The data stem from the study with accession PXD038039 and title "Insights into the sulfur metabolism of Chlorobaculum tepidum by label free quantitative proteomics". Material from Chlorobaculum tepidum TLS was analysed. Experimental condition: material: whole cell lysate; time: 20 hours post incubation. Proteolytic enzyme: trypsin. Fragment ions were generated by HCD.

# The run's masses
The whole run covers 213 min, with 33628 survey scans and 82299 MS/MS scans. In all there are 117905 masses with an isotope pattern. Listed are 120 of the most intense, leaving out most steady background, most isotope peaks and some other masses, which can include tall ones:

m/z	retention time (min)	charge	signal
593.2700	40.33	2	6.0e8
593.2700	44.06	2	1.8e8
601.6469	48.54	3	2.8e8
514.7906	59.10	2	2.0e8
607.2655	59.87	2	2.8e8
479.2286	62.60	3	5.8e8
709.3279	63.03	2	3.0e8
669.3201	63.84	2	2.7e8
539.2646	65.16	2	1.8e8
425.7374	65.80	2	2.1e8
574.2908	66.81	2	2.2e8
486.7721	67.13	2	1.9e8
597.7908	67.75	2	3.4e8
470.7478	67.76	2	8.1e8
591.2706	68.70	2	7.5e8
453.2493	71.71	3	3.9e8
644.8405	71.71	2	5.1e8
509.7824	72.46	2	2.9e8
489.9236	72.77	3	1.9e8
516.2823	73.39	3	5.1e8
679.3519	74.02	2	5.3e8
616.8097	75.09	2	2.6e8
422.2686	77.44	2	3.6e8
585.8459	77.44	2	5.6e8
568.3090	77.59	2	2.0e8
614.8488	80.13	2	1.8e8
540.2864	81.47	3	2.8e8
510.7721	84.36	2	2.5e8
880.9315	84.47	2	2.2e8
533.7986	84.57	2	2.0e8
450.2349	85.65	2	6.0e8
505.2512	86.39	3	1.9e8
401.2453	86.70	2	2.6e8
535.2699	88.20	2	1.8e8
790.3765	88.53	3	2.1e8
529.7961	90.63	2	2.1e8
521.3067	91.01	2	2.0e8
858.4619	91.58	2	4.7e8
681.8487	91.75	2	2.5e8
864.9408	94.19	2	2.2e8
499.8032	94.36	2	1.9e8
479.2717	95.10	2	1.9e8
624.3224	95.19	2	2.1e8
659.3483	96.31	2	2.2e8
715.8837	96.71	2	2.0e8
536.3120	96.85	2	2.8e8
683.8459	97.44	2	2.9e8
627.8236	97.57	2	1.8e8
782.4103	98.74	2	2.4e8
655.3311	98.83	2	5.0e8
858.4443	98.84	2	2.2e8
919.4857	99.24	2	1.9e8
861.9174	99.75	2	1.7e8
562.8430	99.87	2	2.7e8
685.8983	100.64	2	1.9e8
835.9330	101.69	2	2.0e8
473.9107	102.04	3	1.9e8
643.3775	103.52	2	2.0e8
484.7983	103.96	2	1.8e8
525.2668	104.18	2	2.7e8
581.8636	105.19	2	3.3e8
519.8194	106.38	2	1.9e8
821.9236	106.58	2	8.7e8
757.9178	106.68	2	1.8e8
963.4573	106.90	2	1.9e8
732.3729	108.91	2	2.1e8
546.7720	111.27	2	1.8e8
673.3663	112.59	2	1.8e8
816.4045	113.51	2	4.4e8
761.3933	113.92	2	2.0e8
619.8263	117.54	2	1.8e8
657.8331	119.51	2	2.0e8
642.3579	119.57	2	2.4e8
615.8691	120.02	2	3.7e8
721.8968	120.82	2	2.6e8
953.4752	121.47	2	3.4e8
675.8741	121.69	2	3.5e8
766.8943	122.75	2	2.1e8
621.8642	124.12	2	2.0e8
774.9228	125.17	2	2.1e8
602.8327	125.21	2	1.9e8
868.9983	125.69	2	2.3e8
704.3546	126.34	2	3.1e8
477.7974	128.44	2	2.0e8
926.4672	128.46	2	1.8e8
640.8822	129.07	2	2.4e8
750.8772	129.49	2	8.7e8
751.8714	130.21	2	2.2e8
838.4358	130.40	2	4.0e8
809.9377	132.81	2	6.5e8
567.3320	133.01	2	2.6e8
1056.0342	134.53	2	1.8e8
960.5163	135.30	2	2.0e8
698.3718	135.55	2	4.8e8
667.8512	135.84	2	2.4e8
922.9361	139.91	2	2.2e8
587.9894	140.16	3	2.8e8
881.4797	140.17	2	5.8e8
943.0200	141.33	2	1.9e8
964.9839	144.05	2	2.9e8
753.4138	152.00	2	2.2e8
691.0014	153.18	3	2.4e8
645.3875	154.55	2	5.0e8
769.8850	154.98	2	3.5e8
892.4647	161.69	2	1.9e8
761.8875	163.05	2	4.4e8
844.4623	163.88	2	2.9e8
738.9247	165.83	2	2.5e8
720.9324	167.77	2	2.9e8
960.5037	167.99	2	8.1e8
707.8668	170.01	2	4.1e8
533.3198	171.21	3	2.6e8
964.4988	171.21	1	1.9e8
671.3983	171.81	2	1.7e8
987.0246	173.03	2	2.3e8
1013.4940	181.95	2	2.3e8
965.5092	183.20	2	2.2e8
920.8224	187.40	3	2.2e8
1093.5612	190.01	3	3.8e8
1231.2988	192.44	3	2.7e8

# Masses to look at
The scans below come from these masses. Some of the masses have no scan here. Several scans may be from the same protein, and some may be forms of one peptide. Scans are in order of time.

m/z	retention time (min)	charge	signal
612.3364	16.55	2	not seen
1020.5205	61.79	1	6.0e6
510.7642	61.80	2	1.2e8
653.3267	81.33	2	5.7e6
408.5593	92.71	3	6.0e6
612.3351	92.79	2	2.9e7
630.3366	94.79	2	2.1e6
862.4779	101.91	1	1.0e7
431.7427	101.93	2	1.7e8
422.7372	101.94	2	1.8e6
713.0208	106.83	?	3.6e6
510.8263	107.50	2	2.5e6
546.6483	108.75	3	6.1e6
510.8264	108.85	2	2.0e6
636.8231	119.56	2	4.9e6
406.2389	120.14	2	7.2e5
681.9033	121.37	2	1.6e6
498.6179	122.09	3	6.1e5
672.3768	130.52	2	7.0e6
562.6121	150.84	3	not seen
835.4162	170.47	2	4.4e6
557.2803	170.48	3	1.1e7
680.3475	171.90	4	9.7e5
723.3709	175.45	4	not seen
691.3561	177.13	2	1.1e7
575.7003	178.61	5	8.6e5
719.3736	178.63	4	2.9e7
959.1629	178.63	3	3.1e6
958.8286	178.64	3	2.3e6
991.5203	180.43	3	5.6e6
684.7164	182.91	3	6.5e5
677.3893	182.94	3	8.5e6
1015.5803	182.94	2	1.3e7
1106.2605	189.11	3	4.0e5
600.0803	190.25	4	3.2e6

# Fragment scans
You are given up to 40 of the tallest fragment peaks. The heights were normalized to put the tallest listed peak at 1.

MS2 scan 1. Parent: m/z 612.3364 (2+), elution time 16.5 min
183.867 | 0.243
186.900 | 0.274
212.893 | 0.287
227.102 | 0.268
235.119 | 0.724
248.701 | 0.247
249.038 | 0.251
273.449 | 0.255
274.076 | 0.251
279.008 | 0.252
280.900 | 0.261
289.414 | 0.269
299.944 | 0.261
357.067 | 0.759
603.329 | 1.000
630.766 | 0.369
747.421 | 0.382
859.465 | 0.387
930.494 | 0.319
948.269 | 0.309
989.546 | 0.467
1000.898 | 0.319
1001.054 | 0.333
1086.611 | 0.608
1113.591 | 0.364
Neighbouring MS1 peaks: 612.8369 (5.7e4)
Top candidate: HPEILSSIAEK
Conf.: good
Protein: ATP synthase subunit alpha (atpA, Q8KAW8)
Interpreted peaks: prec-H2O(2+) = 603.329; b2 = 235.119; y10 = 1086.611; y9 = 989.546; b8-H2O = 859.465; y7 = 747.421; b9-H2O = 930.494; int. PE = 227.102

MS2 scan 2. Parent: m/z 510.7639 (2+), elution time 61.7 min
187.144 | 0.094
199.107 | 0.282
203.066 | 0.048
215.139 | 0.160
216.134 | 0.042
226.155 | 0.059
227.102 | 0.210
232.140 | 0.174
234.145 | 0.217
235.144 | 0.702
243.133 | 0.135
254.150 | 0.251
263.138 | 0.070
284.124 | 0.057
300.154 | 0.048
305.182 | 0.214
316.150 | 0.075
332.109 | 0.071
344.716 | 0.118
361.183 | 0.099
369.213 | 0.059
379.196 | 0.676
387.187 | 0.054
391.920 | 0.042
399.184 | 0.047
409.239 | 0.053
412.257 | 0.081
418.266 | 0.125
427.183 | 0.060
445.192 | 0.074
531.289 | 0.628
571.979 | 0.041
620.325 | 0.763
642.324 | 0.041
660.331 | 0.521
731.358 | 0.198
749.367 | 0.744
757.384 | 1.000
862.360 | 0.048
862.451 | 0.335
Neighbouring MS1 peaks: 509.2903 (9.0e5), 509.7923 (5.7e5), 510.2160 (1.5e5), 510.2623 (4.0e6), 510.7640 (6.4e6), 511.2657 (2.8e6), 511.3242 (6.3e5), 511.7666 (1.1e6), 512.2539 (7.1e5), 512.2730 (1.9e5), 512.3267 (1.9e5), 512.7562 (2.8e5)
Top candidate: GTLESDIASK
Conf.: firm
Protein: ATP synthase subunit alpha (atpA, Q8KAW8)
Interpreted peaks: y6 = 620.325; y7 = 749.367; y8 = 862.451; b3-H2O = 254.150; y2 = 234.145; y3 = 305.182; y7-H2O = 731.358; y4 = 418.266; int. SDI = 316.150; int. LESD = 445.192; int. ESD = 332.109; int. SDIA = 387.187; int. DIA = 300.154; y2-H2O = 216.134
Probable second peptide in the scan: YVPEGIEGR (2+), giving y2 = 232.140; b2 = 263.138; y3 = 361.183; y5 = 531.289; y6 = 660.331; y7 = 757.384

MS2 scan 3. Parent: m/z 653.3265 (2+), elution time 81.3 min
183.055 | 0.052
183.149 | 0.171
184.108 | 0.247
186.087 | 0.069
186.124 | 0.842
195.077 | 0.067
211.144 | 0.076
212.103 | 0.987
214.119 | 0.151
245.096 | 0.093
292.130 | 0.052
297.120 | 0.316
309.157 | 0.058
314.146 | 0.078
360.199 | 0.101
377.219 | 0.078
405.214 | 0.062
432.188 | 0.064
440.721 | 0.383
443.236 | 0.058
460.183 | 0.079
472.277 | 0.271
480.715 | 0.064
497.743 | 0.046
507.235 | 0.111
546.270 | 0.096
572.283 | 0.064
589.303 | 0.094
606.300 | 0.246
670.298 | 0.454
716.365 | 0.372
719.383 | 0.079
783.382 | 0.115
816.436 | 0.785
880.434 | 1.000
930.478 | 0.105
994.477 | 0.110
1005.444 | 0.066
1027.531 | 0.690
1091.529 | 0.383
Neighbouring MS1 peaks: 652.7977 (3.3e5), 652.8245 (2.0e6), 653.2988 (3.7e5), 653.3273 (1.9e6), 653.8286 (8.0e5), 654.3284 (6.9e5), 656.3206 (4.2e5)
Top candidate: NVPNPIYM[Oxidation]QGR via the M+1 peak
Conf.: good
Protein: Bacteriochlorophyll a protein (fmoA, Q46393)
Interpreted peaks: y7 = 880.434; int. PN = 212.103; a2 = 186.124; y7-CH4SO = 816.436; y9-CH4SO = 1027.531; y5 = 670.298; y9 = 1091.529; y7(2+) = 440.721; int. PN-CO = 184.108; y5-CH4SO = 606.300; int. PI-CO = 183.149; b2 = 214.119; y6 = 783.382; y4 = 507.235; y8 = 994.477; y8-CH4SO = 930.478; y3 = 360.199; y9(2+) = 546.270; y6-CH4SO = 719.383; int. PI = 211.144; int. QG = 186.087; y4-CH4SO = 443.236; int. PNP = 309.157; y8(2+) = 497.743

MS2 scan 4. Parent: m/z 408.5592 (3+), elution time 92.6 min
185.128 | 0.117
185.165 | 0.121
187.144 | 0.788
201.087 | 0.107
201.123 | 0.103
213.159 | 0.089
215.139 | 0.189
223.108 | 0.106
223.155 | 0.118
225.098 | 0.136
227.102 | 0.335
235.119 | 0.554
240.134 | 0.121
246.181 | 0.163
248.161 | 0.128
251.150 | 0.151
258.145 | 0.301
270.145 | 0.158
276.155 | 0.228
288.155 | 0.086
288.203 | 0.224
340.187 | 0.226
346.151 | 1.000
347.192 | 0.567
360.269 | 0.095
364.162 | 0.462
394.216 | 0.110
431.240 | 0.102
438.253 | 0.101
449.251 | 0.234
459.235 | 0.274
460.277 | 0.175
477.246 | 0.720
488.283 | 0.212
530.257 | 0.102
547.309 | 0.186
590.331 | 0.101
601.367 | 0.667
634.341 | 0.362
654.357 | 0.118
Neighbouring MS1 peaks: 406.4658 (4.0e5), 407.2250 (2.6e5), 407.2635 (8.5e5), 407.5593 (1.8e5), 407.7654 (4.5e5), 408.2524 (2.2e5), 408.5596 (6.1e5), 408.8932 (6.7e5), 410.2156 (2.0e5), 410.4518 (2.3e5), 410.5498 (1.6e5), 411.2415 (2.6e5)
Top candidate: HPEILSSIAEK
Conf.: firm
Protein: ATP synthase subunit alpha (atpA, Q8KAW8)
Interpreted peaks: b3-H2O = 346.151; b4 = 477.246; y3 = 347.192; b2 = 235.119; b3 = 364.162; y6 = 634.341; int. PE = 227.102; y2-H2O = 258.145; b4-H2O = 459.235; a4 = 449.251; y2 = 276.155; int. PEI = 340.187; y5 = 547.309; y4 = 460.277; int. LSS-H2O = 270.145; int. IA = 185.128; int. AE = 201.087; int. LS = 201.123; b5 = 590.331; int. LSS = 288.155

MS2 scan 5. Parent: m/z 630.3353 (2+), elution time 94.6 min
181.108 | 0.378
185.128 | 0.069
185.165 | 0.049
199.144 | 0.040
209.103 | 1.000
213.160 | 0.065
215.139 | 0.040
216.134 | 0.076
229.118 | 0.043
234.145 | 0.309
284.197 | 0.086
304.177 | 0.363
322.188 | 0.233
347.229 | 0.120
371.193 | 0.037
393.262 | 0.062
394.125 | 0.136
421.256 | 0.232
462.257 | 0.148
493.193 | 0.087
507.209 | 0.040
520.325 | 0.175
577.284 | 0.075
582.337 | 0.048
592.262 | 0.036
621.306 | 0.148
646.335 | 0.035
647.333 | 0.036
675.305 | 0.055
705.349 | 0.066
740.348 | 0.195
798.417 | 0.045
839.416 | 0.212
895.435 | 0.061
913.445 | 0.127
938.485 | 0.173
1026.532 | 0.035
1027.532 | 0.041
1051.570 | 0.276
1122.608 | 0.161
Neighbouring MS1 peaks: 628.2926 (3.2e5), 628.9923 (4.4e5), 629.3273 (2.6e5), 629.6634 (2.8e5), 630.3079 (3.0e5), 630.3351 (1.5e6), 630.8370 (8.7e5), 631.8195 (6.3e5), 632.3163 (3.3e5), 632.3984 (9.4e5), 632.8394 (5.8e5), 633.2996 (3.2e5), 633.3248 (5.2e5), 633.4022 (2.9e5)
Top candidate: HALVVYDDLSK
Conf.: firm
Protein: ATP synthase subunit alpha (atpA, Q8KAW8)
Interpreted peaks: b2 = 209.103; a2 = 181.108; b3-H2O = 304.177; y2 = 234.145; y9 = 1051.570; b3 = 322.188; b4 = 421.256; y7 = 839.416; y6 = 740.348; b5 = 520.325; y8 = 938.485; y10 = 1122.608; y4 = 462.257; int. YDD = 394.125; b8 = 913.445; y3 = 347.229; int. VYDD = 493.193; int. ALV = 284.197; y2-H2O = 216.134; y5 = 577.284; int. AL = 185.128; int. LV = 213.160; a4 = 393.262; b8-H2O = 895.435; int. LV-CO = 185.165; b7 = 798.417; int. DL = 229.118; b9 iso1 = 1027.532; int. VV = 199.144; int. YDDL = 507.209; b9 = 1026.532

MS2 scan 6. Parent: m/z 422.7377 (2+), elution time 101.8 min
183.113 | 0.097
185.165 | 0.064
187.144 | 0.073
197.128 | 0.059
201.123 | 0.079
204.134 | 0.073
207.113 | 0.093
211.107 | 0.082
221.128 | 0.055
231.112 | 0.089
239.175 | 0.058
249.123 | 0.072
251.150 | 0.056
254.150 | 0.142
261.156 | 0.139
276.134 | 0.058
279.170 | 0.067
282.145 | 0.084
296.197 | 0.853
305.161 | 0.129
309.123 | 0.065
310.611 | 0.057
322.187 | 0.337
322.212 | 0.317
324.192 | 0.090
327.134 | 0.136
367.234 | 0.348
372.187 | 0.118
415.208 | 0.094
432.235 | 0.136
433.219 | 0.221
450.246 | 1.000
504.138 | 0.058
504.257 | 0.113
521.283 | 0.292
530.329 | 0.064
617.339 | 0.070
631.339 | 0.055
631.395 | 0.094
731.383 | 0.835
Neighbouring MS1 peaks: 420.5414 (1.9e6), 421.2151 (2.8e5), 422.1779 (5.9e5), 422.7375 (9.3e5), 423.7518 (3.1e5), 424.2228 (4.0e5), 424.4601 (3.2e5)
Top candidate: LD[Dehydrated]LAQFR
Conf.: good
Protein: ATP synthase subunit alpha (atpA, Q8KAW8)
Interpreted peaks: y3 = 450.246; a3 = 296.197; y6 = 731.383; y2 = 322.187; y4 = 521.283; y3-NH3 = 433.219; y3-H2O = 432.235; y2-NH3 = 305.161; y4-NH3 = 504.257; a2 = 183.113; b3 = 324.192; int. D[Dehydrated]LA = 282.145; b2 = 211.107; y5-NH3 = 617.339; int. QF = 276.134

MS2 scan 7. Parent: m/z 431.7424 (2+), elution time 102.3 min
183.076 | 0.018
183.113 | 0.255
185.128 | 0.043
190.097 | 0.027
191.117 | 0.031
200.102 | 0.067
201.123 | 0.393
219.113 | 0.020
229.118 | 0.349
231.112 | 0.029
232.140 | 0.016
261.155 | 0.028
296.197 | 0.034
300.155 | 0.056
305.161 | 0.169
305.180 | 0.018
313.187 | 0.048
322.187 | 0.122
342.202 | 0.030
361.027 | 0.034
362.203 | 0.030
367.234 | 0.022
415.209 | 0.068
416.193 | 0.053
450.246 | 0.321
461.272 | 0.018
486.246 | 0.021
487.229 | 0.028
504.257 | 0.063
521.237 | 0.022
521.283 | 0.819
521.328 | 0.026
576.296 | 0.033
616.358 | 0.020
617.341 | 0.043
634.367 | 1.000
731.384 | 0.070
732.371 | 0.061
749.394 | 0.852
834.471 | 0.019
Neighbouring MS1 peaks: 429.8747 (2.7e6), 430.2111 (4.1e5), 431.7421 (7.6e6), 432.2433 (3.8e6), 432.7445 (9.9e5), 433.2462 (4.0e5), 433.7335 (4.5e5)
Against scan 6, this peptide measures about 18.01 Da heavier. Shared peaks include scan 6's y2, y3 and y4. Shifted by that mass: that scan's b2 to 229.118, b3 to 342.202, y6 to 749.394.
Top candidate: LDLAQFR
Conf.: firm
Protein: ATP synthase subunit alpha (atpA, Q8KAW8)
Interpreted peaks: y5 = 634.367; y6 = 749.394; y4 = 521.283; a2 = 201.123; b2 = 229.118; y3 = 450.246; y2-NH3 = 305.161; y2 = 322.187; y6-H2O = 731.384; int. AQ = 200.102; y4-NH3 = 504.257; y6-NH3 = 732.371; int. DLA = 300.155; int. LAQ = 313.187; int. LA = 185.128; y5-NH3 = 617.341; b3 = 342.202

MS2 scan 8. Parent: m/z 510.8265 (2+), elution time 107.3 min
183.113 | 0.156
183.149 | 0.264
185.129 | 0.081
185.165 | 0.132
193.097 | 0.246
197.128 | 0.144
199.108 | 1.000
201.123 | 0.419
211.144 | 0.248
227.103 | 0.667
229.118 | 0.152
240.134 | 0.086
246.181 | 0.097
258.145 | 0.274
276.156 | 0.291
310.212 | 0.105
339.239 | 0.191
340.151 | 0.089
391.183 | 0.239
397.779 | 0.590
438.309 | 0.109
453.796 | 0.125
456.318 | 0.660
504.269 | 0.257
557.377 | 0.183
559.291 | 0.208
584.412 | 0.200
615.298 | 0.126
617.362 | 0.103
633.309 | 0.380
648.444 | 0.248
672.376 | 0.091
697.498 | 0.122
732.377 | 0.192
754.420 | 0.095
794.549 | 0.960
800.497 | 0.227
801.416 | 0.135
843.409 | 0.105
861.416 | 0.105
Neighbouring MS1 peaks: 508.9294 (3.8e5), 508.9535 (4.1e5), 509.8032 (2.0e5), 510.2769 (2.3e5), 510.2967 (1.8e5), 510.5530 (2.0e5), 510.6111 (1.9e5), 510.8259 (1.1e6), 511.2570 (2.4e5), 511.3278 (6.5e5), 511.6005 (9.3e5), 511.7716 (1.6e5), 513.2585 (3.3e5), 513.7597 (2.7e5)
Top candidate: PEPLKPLVK
Conf.: firm
Protein: ATP synthase subunit alpha (atpA, Q8KAW8)
Interpreted peaks: a2 = 199.108; y7 = 794.549; b2 = 227.103; y4 = 456.318; y7(2+) = 397.779; int. PL-CO = 183.149; int. PLKPLV = 648.444; int. PL = 211.144; y5 = 584.412; int. PLK = 339.239; y6 = 697.498; y4-H2O = 438.309; int. PLV = 310.212; y2 = 246.181

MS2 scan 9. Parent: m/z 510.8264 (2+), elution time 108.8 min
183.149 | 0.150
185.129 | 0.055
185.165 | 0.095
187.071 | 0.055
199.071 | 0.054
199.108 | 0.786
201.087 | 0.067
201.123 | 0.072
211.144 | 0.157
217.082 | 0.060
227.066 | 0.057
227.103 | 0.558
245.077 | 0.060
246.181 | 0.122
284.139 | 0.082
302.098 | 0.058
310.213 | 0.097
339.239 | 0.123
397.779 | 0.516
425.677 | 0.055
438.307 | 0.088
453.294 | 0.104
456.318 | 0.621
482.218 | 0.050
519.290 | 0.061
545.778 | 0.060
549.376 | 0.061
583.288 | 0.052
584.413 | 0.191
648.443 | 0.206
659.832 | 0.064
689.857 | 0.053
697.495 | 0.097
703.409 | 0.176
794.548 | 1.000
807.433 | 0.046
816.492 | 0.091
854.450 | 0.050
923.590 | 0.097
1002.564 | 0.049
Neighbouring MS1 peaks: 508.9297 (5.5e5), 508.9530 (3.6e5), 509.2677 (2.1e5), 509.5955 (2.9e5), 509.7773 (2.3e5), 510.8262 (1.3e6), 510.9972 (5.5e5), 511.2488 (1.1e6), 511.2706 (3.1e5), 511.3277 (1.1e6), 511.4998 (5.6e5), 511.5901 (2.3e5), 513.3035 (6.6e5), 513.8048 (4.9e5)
Same precursor as scan 8, but 2 min later. Recurring here: scan 8's b2, y2, y4, y5, y6, y7 and y7(2+).
Top candidate: PEPLKPLVK
Conf.: firm
Protein: ATP synthase subunit alpha (atpA, Q8KAW8)
Interpreted peaks: y7 = 794.548; a2 = 199.108; y4 = 456.318; b2 = 227.103; y7(2+) = 397.779; int. PLKPLV = 648.443; y5 = 584.413; int. PL = 211.144; int. PL-CO = 183.149; int. PLK = 339.239; y2 = 246.181; y8-H2O(2+) = 453.294; y6 = 697.495; int. PLV = 310.213; y8 = 923.590; y4-H2O = 438.307; int. PLKPL = 549.376

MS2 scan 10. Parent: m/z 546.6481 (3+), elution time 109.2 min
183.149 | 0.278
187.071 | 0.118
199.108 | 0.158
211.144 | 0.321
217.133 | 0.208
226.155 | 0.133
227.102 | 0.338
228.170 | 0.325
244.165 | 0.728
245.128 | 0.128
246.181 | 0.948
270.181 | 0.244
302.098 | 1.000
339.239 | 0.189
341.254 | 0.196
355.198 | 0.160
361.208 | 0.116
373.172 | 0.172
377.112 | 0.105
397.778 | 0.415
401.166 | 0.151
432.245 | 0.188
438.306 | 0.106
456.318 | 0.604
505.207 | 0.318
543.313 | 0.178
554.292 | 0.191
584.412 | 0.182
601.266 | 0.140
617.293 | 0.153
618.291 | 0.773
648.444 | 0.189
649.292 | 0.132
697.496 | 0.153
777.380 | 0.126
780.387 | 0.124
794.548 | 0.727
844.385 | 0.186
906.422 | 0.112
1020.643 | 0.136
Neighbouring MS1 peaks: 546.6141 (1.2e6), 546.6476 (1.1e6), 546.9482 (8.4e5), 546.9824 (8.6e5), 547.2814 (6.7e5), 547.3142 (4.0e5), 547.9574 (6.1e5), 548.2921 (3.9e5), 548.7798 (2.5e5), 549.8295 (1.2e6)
Against scan 8, the neutral mass is about 617.28 Da heavier. Shared peaks include scan 8's y2, y4, y5, y6, y7 and y7(2+). Moved by the same mass: that scan's b2 to 844.385 (b7 here).
Top candidate: KM[Oxidation]NDLPEPLKPLVK
Conf.: firm
Protein: ATP synthase subunit alpha (atpA, Q8KAW8)
Interpreted peaks: y2 = 246.181; b5 = 618.291; y7 = 794.548; y4 = 456.318; y7(2+) = 397.778; int. PE = 227.102; int. LP = 211.144; b4 = 505.207; int. LP-CO = 183.149; b5-CH4SO = 554.292; int. PLK = 339.239; int. PLKPLV = 648.444; b7 = 844.385; y5 = 584.412; int. PE-CO = 199.108; y6 = 697.496; b5-NH3 = 601.266; y9 = 1020.643; int. KP = 226.155; b7-CH4SO = 780.387; int. M[Oxidation]ND = 377.112
Probable second peptide in the scan: VKLPFM[Oxidation]ESM[Oxidation]GLEPK (3+), giving b2 = 228.170; y2 = 244.165; b3 = 341.254; b4 = 438.306; y5 = 543.313; y7 = 777.380; y8 = 906.422

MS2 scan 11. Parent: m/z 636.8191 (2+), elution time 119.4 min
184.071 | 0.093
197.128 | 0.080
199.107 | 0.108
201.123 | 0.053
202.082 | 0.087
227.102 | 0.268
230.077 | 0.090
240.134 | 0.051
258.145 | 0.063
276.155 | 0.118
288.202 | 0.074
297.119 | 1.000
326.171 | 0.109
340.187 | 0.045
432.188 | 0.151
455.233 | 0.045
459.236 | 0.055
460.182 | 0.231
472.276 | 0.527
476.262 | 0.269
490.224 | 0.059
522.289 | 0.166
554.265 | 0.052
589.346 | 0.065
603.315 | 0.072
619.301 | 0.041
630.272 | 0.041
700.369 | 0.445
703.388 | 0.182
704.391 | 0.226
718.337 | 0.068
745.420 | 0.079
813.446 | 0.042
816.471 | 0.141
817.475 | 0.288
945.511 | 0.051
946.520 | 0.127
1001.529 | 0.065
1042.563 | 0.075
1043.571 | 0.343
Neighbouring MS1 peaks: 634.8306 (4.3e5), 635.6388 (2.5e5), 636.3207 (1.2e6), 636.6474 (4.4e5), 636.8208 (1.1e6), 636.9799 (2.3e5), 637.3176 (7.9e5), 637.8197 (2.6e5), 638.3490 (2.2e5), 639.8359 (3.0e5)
Top candidate: [Gln->pyro-Glu]-QGQYIPMPVEK
Conf.: firm
Protein: ATP synthase subunit alpha (atpA, Q8KAW8)
Interpreted peaks: b3 = 297.119; y4 = 472.276; y6 = 700.369; b4 = 460.182; a4 = 432.188; y2 = 276.155; int. PVE = 326.171; int. PV = 197.128; y5 = 603.315; y2-H2O = 258.145; int. PMPVE = 554.265; y7 = 813.446
Probable second peptide in the scan: NDPEINLPGFR (2+), giving b2 = 230.077; y4 = 476.262; y5 = 589.346; y6 = 703.388; y7 = 816.471; y8 = 945.511; y9 = 1042.563

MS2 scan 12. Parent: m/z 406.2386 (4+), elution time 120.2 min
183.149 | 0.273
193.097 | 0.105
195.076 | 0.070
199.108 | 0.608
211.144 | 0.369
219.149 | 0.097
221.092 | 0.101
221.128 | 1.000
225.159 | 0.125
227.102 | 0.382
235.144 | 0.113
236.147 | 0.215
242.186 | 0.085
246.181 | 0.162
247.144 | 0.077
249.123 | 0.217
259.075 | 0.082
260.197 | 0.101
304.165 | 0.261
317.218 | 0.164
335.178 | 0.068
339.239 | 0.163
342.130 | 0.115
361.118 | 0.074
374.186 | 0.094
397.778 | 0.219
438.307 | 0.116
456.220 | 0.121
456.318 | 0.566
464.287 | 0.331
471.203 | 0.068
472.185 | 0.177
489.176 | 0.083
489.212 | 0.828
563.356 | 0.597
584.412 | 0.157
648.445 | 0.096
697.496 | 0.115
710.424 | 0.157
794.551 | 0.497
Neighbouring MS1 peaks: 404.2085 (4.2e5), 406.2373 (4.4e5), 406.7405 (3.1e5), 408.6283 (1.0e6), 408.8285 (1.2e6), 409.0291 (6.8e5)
Against scan 10, the neutral mass is about 16.00 Da lighter. Recurring here: that scan's y2, y4, y5, y6, y7 and y7(2+). Shifted by that mass: scan 10's b4 to 489.212.
Top candidate: KMNDLPEPLKPLVK
Conf.: firm
Protein: ATP synthase subunit alpha (atpA, Q8KAW8)
Interpreted peaks: b4 = 489.212; y4 = 456.318; y7 = 794.551; y7(2+) = 397.778; b4-NH3 = 472.185; int. PLK = 339.239; y2 = 246.181; y5 = 584.412; y4-H2O = 438.307; y6 = 697.496; int. PLKPLV = 648.445; b3 = 374.186; int. MND = 361.118; b4-H2O = 471.203
Probable second peptide in the scan: TFVFGLK (2+), giving b2 = 249.123; y2 = 260.197; y3 = 317.218; y4 = 464.287; y5 = 563.356; y6 = 710.424

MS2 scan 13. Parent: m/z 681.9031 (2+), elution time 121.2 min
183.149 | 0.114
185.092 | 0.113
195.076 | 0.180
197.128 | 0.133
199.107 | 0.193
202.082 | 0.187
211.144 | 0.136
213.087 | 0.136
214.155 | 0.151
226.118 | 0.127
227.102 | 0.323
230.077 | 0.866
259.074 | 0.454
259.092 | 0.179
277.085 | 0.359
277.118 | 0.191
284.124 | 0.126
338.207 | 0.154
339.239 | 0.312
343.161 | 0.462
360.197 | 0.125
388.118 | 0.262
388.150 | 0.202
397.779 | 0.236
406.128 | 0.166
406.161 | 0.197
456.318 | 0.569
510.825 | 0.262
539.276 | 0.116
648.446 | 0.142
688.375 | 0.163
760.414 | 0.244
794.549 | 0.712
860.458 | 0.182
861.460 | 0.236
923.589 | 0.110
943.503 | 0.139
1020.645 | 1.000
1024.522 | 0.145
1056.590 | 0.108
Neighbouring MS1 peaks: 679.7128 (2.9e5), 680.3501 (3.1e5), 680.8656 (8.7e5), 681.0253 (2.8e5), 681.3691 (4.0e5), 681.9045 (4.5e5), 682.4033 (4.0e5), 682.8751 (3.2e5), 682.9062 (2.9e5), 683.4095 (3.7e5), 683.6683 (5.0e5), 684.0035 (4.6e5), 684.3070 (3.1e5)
Compared with scan 12, the neutral mass is about 259.13 Da lighter. Recurring here: scan 12's y4, y7 and y7(2+). Shifted by that mass: that scan's b4 to 230.077 (b2 here).
Top candidate: NDLPEPLKPLVK
Conf.: good
Protein: ATP synthase subunit alpha (atpA, Q8KAW8)
Interpreted peaks: y9 = 1020.645; b2 = 230.077; y7 = 794.549; y4 = 456.318; b3 = 343.161; int. PE = 227.102; int. PLK = 339.239; y9(2+) = 510.825; y7(2+) = 397.779; int. PE-CO = 199.107; a2 = 202.082; int. PLKPLV = 648.446; int. LP = 211.144; int. LP-CO = 183.149; y8 = 923.589

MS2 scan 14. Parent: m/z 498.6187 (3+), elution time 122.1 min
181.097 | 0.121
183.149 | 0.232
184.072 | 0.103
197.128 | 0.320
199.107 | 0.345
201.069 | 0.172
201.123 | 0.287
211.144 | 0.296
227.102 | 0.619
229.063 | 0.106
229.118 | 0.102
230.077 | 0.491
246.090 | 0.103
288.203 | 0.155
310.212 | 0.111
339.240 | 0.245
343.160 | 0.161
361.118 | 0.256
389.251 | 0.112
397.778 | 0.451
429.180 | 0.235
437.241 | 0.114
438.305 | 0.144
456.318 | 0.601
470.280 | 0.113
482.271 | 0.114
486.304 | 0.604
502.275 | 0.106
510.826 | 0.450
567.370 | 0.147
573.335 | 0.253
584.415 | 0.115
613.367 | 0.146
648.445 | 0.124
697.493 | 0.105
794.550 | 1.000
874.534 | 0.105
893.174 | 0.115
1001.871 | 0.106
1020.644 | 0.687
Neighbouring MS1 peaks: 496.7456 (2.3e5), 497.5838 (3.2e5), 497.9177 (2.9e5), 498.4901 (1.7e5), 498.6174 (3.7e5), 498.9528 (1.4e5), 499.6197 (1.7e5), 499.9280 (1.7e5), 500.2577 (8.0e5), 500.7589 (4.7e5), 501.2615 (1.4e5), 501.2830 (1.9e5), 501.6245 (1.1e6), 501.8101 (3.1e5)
Against scan 12, this peptide measures about 128.09 Da lighter. Shared peaks include that scan's y4, y5, y6, y7 and y7(2+). Moved by the same mass: scan 12's b3 to 246.090 (b2 here), b4 to 361.118 (b3 here).
Top candidate: MNDLPEPLKPLVK
Conf.: firm
Protein: ATP synthase subunit alpha (atpA, Q8KAW8)
Interpreted peaks: y7 = 794.550; y9 = 1020.644; y4 = 456.318; y7(2+) = 397.778; y9(2+) = 510.826; b3 = 361.118; int. PLK = 339.240; int. NDL = 343.160; y10(2+) = 567.370; y4-H2O = 438.305; int. PLKPLV = 648.445; y5 = 584.415; int. LPEP = 437.241; int. PLV = 310.212; b2-NH3 = 229.063; y6 = 697.493; b2 = 246.090

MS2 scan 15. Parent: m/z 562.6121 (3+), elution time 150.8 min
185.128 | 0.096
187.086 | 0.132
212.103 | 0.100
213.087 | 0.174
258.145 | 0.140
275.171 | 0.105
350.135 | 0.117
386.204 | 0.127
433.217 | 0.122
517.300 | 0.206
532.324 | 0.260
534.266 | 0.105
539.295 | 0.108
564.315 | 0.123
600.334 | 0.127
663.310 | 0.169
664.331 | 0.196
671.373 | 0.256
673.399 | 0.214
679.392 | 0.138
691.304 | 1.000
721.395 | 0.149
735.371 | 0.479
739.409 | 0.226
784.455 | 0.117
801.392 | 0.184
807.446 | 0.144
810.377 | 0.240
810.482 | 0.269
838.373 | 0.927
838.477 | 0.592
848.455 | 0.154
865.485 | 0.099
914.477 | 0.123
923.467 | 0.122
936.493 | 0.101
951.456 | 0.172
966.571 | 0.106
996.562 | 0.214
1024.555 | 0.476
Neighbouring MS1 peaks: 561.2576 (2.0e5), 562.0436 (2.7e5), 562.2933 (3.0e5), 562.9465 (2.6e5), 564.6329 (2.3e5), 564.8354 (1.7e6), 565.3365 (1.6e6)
Top candidate: RFEEEFLAM[Oxidation]LEQK
Conf.: firm
Protein: ATP synthase subunit alpha (atpA, Q8KAW8)
Interpreted peaks: b5 = 691.304; b6 = 838.373; y6 = 735.371; y6-CH4SO = 671.373; a6 = 810.377; y4 = 517.300; y5 = 664.331; b7 = 951.456; a5 = 663.310; y7 = 848.455; y2-NH3 = 258.145; y5-CH4SO = 600.334; y3-H2O = 386.204; b3 = 433.217; a7 = 923.467; y7-CH4SO = 784.455; y2 = 275.171; int. LA = 185.128

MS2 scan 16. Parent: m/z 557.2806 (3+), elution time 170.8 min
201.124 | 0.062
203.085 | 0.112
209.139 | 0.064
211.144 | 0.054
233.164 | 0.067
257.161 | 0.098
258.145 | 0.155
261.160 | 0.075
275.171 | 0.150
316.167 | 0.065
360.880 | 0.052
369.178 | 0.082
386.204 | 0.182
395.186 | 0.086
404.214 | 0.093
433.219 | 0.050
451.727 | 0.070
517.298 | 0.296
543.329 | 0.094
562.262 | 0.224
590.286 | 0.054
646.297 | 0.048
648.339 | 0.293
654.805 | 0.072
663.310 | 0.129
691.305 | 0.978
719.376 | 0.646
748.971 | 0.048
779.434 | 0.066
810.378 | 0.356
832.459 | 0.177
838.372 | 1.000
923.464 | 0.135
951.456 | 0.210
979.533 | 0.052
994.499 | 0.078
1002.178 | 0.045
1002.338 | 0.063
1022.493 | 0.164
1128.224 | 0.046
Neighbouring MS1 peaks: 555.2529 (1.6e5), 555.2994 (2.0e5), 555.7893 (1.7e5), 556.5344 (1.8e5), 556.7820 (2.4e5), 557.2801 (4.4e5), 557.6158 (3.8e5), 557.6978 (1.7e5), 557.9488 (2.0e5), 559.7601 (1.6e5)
Relative to scan 15, this peptide measures about 15.99 Da lighter. Shared peaks include scan 15's b3, b5, b6, b7, y2 and y4. Shifted by that mass: scan 15's y5 to 648.339, y6 to 719.376, y7 to 832.459.
Top candidate: RFEEEFLAMLEQK
Conf.: firm
Protein: ATP synthase subunit alpha (atpA, Q8KAW8)
Interpreted peaks: b6 = 838.372; b5 = 691.305; y6 = 719.376; a6 = 810.378; y4 = 517.298; y5 = 648.339; b4 = 562.262; b7 = 951.456; y3-H2O = 386.204; y7 = 832.459; b8 = 1022.493; y2-NH3 = 258.145; y2 = 275.171; a7 = 923.464; a5 = 663.310; int. AM = 203.085; y2-H2O = 257.161; y3 = 404.214; a8 = 994.499; int. FL = 261.160; int. FL-CO = 233.164; int. LAM = 316.167; y8 = 979.533; b3 = 433.219

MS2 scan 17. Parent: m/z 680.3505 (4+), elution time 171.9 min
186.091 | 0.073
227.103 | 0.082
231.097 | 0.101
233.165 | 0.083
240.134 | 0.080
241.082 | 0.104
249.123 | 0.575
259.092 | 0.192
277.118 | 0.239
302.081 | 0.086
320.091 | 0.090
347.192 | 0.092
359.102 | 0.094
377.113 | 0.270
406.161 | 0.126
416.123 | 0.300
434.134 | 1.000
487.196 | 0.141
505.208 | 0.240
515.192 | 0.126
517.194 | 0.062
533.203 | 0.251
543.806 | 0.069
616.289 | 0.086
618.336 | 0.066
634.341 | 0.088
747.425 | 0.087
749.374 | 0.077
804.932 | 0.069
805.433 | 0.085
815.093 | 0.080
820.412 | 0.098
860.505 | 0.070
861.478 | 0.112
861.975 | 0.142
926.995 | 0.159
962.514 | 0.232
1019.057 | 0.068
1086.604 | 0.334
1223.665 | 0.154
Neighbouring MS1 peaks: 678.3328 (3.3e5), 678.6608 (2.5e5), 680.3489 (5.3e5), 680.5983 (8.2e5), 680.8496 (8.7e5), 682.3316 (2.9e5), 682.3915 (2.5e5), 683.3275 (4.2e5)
Top candidate: FEEEFLAMLEQKHPEILSSIAEK
Conf.: firm
Protein: ATP synthase subunit alpha (atpA, Q8KAW8)
Interpreted peaks: a2 = 249.123; y10 = 1086.604; b2 = 277.118; y17(2+) = 962.514; int. EE = 259.092; y16(2+) = 926.995; y11 = 1223.665; y15(2+) iso1 = 861.975; b3 = 406.161; y15(2+) = 861.478; int. EE-H2O = 241.082; int. EE-CO = 231.097; y3 = 347.192; y6 = 634.341; y7 = 747.425; y14(2+) iso1 = 805.433; int. PE = 227.103; y8 = 860.505; y10(2+) = 543.806; y14(2+) = 804.932; y18(2+) = 1019.057; y16(3+) = 618.336; b4-H2O = 517.194

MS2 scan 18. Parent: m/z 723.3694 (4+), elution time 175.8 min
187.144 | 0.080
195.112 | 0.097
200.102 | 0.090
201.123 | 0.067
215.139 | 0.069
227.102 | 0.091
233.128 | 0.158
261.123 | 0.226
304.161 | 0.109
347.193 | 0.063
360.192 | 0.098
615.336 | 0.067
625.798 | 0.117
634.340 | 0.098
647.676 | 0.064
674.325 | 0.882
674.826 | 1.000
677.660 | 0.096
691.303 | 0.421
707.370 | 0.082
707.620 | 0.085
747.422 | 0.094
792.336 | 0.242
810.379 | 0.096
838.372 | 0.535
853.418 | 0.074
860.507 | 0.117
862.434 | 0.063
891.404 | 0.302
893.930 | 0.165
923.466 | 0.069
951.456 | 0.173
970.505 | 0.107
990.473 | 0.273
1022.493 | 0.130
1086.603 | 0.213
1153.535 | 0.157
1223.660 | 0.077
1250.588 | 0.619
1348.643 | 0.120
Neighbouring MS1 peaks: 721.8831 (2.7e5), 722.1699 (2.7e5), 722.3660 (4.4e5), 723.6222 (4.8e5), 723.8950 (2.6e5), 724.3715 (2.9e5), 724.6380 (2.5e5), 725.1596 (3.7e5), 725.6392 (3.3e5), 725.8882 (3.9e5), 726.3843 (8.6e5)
Relative to scan 15, the neutral mass is about 1204.63 Da heavier. Recurring here: that scan's b5, b6 and b7.
Top candidate: RFEEEFLAM[Oxidation]LEQKHPEILSSIAEK
Conf.: good
Protein: ATP synthase subunit alpha (atpA, Q8KAW8)
Interpreted peaks: b6 = 838.372; b5 = 691.303; y10 = 1086.603; b7 = 951.456; b14-H2O(2+) = 893.930; b8 = 1022.493; y8 = 860.507; y17(2+) = 970.505; y6 = 634.340; a6 = 810.379; b16(3+) = 677.660; y7 = 747.422; prec-CH4SO(4+) iso1 = 707.620; prec-CH4SO(4+) = 707.370; y11 = 1223.660; a7 = 923.466; y3 = 347.193

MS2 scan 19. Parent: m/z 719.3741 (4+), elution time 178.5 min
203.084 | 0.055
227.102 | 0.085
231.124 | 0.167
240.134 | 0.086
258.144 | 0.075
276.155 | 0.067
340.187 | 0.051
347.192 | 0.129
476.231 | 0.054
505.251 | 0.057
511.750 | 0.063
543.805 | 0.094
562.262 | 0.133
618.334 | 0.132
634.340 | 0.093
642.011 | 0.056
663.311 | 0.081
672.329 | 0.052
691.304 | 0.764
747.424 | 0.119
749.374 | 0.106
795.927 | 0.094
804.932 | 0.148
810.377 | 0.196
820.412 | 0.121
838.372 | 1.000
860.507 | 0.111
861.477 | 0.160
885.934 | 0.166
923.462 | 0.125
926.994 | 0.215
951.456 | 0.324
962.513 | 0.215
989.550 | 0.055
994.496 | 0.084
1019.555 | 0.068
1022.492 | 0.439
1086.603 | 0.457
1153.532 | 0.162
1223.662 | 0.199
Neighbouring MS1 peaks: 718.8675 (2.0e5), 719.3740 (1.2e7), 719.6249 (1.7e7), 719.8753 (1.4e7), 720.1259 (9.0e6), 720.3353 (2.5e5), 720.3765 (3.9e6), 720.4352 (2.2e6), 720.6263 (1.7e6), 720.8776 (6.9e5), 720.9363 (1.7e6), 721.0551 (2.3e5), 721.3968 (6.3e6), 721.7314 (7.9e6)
Against scan 18, this peptide measures about 15.98 Da lighter. Recurring here: that scan's b7, b8, y3, y6, y7, y8, y10 and y11. Shifted by that mass, divided by the ion's charge: scan 18's b16(3+) to 672.329, y17(2+) to 962.513.
Top candidate: RFEEEFLAMLEQKHPEILSSIAEK
Conf.: firm
Protein: ATP synthase subunit alpha (atpA, Q8KAW8)
Interpreted peaks: b6 = 838.372; b5 = 691.304; y10 = 1086.603; b8 = 1022.492; b7 = 951.456; y16(2+) = 926.994; y17(2+) = 962.513; y11 = 1223.662; a6 = 810.377; b14-H2O(2+) = 885.934; b9 = 1153.532; y15(2+) = 861.477; y14(2+) = 804.932; b4 = 562.262; y16(3+) = 618.334; y3 = 347.192; a7 = 923.462; y7 = 747.424; y8 = 860.507; y14-H2O(2+) = 795.927; y10(2+) = 543.805; y6 = 634.340; int. PE = 227.102; a8 = 994.496; a5 = 663.311; y2-H2O = 258.144; y2 = 276.155; b8(2+) = 511.750; y17(3+) = 642.011; int. AM = 203.084; y9 = 989.550; b7(2+) = 476.231; b16(3+) = 672.329; int. PEI = 340.187

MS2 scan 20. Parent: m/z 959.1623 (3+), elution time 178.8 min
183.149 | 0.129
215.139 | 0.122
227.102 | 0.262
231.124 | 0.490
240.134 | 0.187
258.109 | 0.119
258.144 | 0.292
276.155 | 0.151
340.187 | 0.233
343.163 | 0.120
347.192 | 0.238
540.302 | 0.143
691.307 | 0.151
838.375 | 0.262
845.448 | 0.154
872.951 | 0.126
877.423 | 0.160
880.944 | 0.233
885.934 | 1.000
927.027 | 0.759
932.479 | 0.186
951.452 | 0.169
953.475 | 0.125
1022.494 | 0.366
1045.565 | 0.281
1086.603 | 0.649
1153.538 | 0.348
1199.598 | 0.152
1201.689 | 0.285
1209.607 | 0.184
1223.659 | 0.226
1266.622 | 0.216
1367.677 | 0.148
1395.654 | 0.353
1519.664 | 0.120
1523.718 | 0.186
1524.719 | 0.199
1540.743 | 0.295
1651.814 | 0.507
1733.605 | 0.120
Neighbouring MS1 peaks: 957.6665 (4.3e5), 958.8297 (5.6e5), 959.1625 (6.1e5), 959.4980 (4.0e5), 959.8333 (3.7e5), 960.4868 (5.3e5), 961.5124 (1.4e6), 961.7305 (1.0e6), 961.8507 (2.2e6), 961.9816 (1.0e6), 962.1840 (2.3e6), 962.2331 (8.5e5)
Top candidate: RFEEEFLAMLEQKHPEILSSIAEK via the M+1 peak
Conf.: firm
Protein: ATP synthase subunit alpha (atpA, Q8KAW8)
Interpreted peaks: b14-H2O(2+) = 885.934; y10 = 1086.603; b13 = 1651.814; b8 = 1022.494; b11 = 1395.654; b9 = 1153.538; y2-H2O = 258.144; int. PE = 227.102; b6 = 838.375; y3 = 347.192; int. PEI = 340.187; y11 = 1223.659; b10 = 1266.622; b12 iso1 = 1524.719; b12 = 1523.718; b7 = 951.452; b20-NH3(2+) = 1199.598; y2 = 276.155; b5 = 691.307; int. PEILS = 540.302; int. EQ = 258.109

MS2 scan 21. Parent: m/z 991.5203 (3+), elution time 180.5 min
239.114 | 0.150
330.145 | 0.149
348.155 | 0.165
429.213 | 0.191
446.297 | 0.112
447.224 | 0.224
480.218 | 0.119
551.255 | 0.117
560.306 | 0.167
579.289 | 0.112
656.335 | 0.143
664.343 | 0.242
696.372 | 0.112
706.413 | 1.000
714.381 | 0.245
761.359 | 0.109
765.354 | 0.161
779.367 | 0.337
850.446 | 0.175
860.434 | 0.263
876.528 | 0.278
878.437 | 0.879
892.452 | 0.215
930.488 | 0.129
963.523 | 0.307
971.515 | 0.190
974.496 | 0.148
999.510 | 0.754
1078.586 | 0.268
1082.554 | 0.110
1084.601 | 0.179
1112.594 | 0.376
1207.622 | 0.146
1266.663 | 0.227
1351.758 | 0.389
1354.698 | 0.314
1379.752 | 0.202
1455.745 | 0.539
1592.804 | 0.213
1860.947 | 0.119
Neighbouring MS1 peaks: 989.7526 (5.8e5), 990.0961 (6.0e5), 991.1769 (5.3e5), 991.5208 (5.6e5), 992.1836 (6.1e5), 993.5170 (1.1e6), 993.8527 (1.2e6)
Top candidate: unassigned

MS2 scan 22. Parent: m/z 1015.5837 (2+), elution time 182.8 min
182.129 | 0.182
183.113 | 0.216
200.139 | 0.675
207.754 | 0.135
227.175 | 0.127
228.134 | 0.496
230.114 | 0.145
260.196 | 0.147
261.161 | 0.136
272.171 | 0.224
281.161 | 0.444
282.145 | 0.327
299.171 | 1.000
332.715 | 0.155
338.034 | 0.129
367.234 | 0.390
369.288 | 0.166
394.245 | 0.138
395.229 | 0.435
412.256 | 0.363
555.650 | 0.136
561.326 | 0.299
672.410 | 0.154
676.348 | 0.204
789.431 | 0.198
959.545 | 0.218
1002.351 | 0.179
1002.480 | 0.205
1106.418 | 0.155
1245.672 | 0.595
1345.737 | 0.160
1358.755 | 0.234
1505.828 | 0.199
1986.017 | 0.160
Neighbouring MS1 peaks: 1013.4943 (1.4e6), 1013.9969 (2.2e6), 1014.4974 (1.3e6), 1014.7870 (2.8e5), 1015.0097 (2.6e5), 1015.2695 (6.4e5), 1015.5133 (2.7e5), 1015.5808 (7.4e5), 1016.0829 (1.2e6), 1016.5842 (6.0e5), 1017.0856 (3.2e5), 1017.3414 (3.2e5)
Top candidate: QVAIIFIGTQGLLDSVDLK
Conf.: firm
Protein: ATP synthase subunit alpha (atpA, Q8KAW8)
Interpreted peaks: b3 = 299.171; a2 = 200.139; y12 = 1245.672; b2 = 228.134; b3-H2O = 281.161; b4-NH3 = 395.229; b4 = 412.256; b3-NH3 = 282.145; y5 = 561.326; y13 = 1358.755; y9 = 959.545; y6 = 676.348; y14 = 1505.828; y7 = 789.431; b6 = 672.410; y2 = 260.196; int. TQ = 230.114; b4-H2O = 394.245; int. IF = 261.161; int. II = 227.175

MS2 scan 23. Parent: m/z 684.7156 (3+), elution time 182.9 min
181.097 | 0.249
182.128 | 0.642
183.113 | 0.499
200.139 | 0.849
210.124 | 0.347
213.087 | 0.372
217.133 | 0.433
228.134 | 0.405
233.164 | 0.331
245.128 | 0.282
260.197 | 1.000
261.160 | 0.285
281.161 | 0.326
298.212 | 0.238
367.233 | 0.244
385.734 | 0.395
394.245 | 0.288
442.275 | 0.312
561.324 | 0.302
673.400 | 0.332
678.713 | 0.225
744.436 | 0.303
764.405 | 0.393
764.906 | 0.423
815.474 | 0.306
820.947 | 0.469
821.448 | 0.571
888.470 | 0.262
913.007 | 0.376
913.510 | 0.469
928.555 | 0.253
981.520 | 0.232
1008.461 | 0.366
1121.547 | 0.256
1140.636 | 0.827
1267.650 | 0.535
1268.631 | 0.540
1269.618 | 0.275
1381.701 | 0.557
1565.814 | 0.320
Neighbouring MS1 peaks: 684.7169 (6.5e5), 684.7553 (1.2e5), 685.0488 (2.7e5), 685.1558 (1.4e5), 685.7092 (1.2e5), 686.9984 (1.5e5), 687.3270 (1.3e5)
Top candidate: QVAIIFIGTQGLLDSVDLK and a sodium ion in place of a proton (+21.982 Da), position not fixed by the fragments
Conf.: tentative
Protein: ATP synthase subunit alpha (atpA, Q8KAW8), if the peptide is right
Interpreted peaks: y2 = 260.197; a2 = 200.139; y15(2+) iso1 = 821.448; y12 = 1267.650; y15(2+) = 820.947; y17(2+) iso1 = 913.510; y14(2+) iso1 = 764.906; b2 = 228.134; y14(2+) = 764.405; y17(2+) = 913.007; b2-H2O = 210.124; y5 = 561.324; b4-H2O = 394.245; int. AII = 298.212; y9 = 981.520; prec-H2O(3+) = 678.713

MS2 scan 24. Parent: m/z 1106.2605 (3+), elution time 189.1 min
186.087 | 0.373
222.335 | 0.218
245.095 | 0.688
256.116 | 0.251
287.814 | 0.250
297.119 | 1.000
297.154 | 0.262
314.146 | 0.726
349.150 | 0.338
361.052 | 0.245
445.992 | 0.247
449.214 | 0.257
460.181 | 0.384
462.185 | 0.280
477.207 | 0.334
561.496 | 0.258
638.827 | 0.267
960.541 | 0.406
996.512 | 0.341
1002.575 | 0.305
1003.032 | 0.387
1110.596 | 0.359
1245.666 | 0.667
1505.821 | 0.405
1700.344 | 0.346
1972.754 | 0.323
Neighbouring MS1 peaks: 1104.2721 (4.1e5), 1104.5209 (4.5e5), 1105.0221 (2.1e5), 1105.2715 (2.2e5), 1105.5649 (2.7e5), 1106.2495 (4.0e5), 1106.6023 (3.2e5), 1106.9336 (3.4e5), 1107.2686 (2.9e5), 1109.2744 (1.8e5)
Top candidate: QGQYIPM[Oxidation]PVEKQVAIIFIGTQGLLDSVDLK
Conf.: tentative
Protein: ATP synthase subunit alpha (atpA, Q8KAW8), if the peptide is right
Interpreted peaks: b3-NH3 = 297.119; b3 = 314.146; y12 = 1245.666; y14 = 1505.821; b4-NH3 = 460.181; b2 = 186.087; int. GQY = 349.150; b4 = 477.207; a4 = 449.214

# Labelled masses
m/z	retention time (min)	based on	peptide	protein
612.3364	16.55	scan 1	HPEILSSIAEK	atpA
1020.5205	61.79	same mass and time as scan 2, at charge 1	GTLESDIASK	atpA
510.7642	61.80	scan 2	GTLESDIASK	atpA
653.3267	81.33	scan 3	NVPNPIYM[Oxidation]QGR via the M+1 peak	fmoA
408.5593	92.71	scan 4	HPEILSSIAEK	atpA
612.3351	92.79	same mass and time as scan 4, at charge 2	HPEILSSIAEK	atpA
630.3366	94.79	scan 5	HALVVYDDLSK	atpA
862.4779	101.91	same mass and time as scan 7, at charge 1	LDLAQFR	atpA
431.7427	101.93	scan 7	LDLAQFR	atpA
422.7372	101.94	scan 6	LD[Dehydrated]LAQFR	atpA
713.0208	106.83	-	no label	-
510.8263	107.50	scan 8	PEPLKPLVK	atpA
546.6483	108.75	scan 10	KM[Oxidation]NDLPEPLKPLVK	atpA
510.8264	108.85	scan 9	PEPLKPLVK	atpA
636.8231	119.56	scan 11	[Gln->pyro-Glu]-QGQYIPMPVEK	atpA
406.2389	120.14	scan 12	KMNDLPEPLKPLVK	atpA
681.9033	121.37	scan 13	NDLPEPLKPLVK	atpA
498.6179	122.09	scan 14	MNDLPEPLKPLVK	atpA
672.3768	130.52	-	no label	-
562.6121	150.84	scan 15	RFEEEFLAM[Oxidation]LEQK	atpA
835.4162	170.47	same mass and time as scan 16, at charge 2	RFEEEFLAMLEQK	atpA
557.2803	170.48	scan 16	RFEEEFLAMLEQK	atpA
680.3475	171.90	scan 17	FEEEFLAMLEQKHPEILSSIAEK	atpA
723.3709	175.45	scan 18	RFEEEFLAM[Oxidation]LEQKHPEILSSIAEK	atpA
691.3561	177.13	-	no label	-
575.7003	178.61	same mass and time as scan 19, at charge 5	RFEEEFLAMLEQKHPEILSSIAEK	atpA
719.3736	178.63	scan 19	RFEEEFLAMLEQKHPEILSSIAEK	atpA
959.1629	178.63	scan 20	RFEEEFLAMLEQKHPEILSSIAEK via the M+1 peak	atpA
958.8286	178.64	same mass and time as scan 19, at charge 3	RFEEEFLAMLEQKHPEILSSIAEK	atpA
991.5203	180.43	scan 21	no label	-
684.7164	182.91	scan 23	QVAIIFIGTQGLLDSVDLK, carrying a sodium ion in place of a proton (+21.982 Da) at an undetermined site (only a guess)	atpA, if the peptide is right
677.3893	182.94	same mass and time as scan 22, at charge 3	QVAIIFIGTQGLLDSVDLK	atpA
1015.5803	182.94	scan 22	QVAIIFIGTQGLLDSVDLK	atpA
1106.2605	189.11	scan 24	QGQYIPM[Oxidation]PVEKQVAIIFIGTQGLLDSVDLK (uncertain)	atpA, if the peptide is right
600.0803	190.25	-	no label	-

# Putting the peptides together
- Scans 1, 2, 4, 5, 6, 7, 8, 9, 10, 11, 12, 13, 14, 15, 16, 17, 18, 19, 20 and 22: 13 peptides of ATP synthase subunit alpha (atpA, Q8KAW8). These scans cover residues 257-267, 315-328, 404-410, 442-471 and 475-508 of its 526 residues. Scans 23 and 24 may belong here too.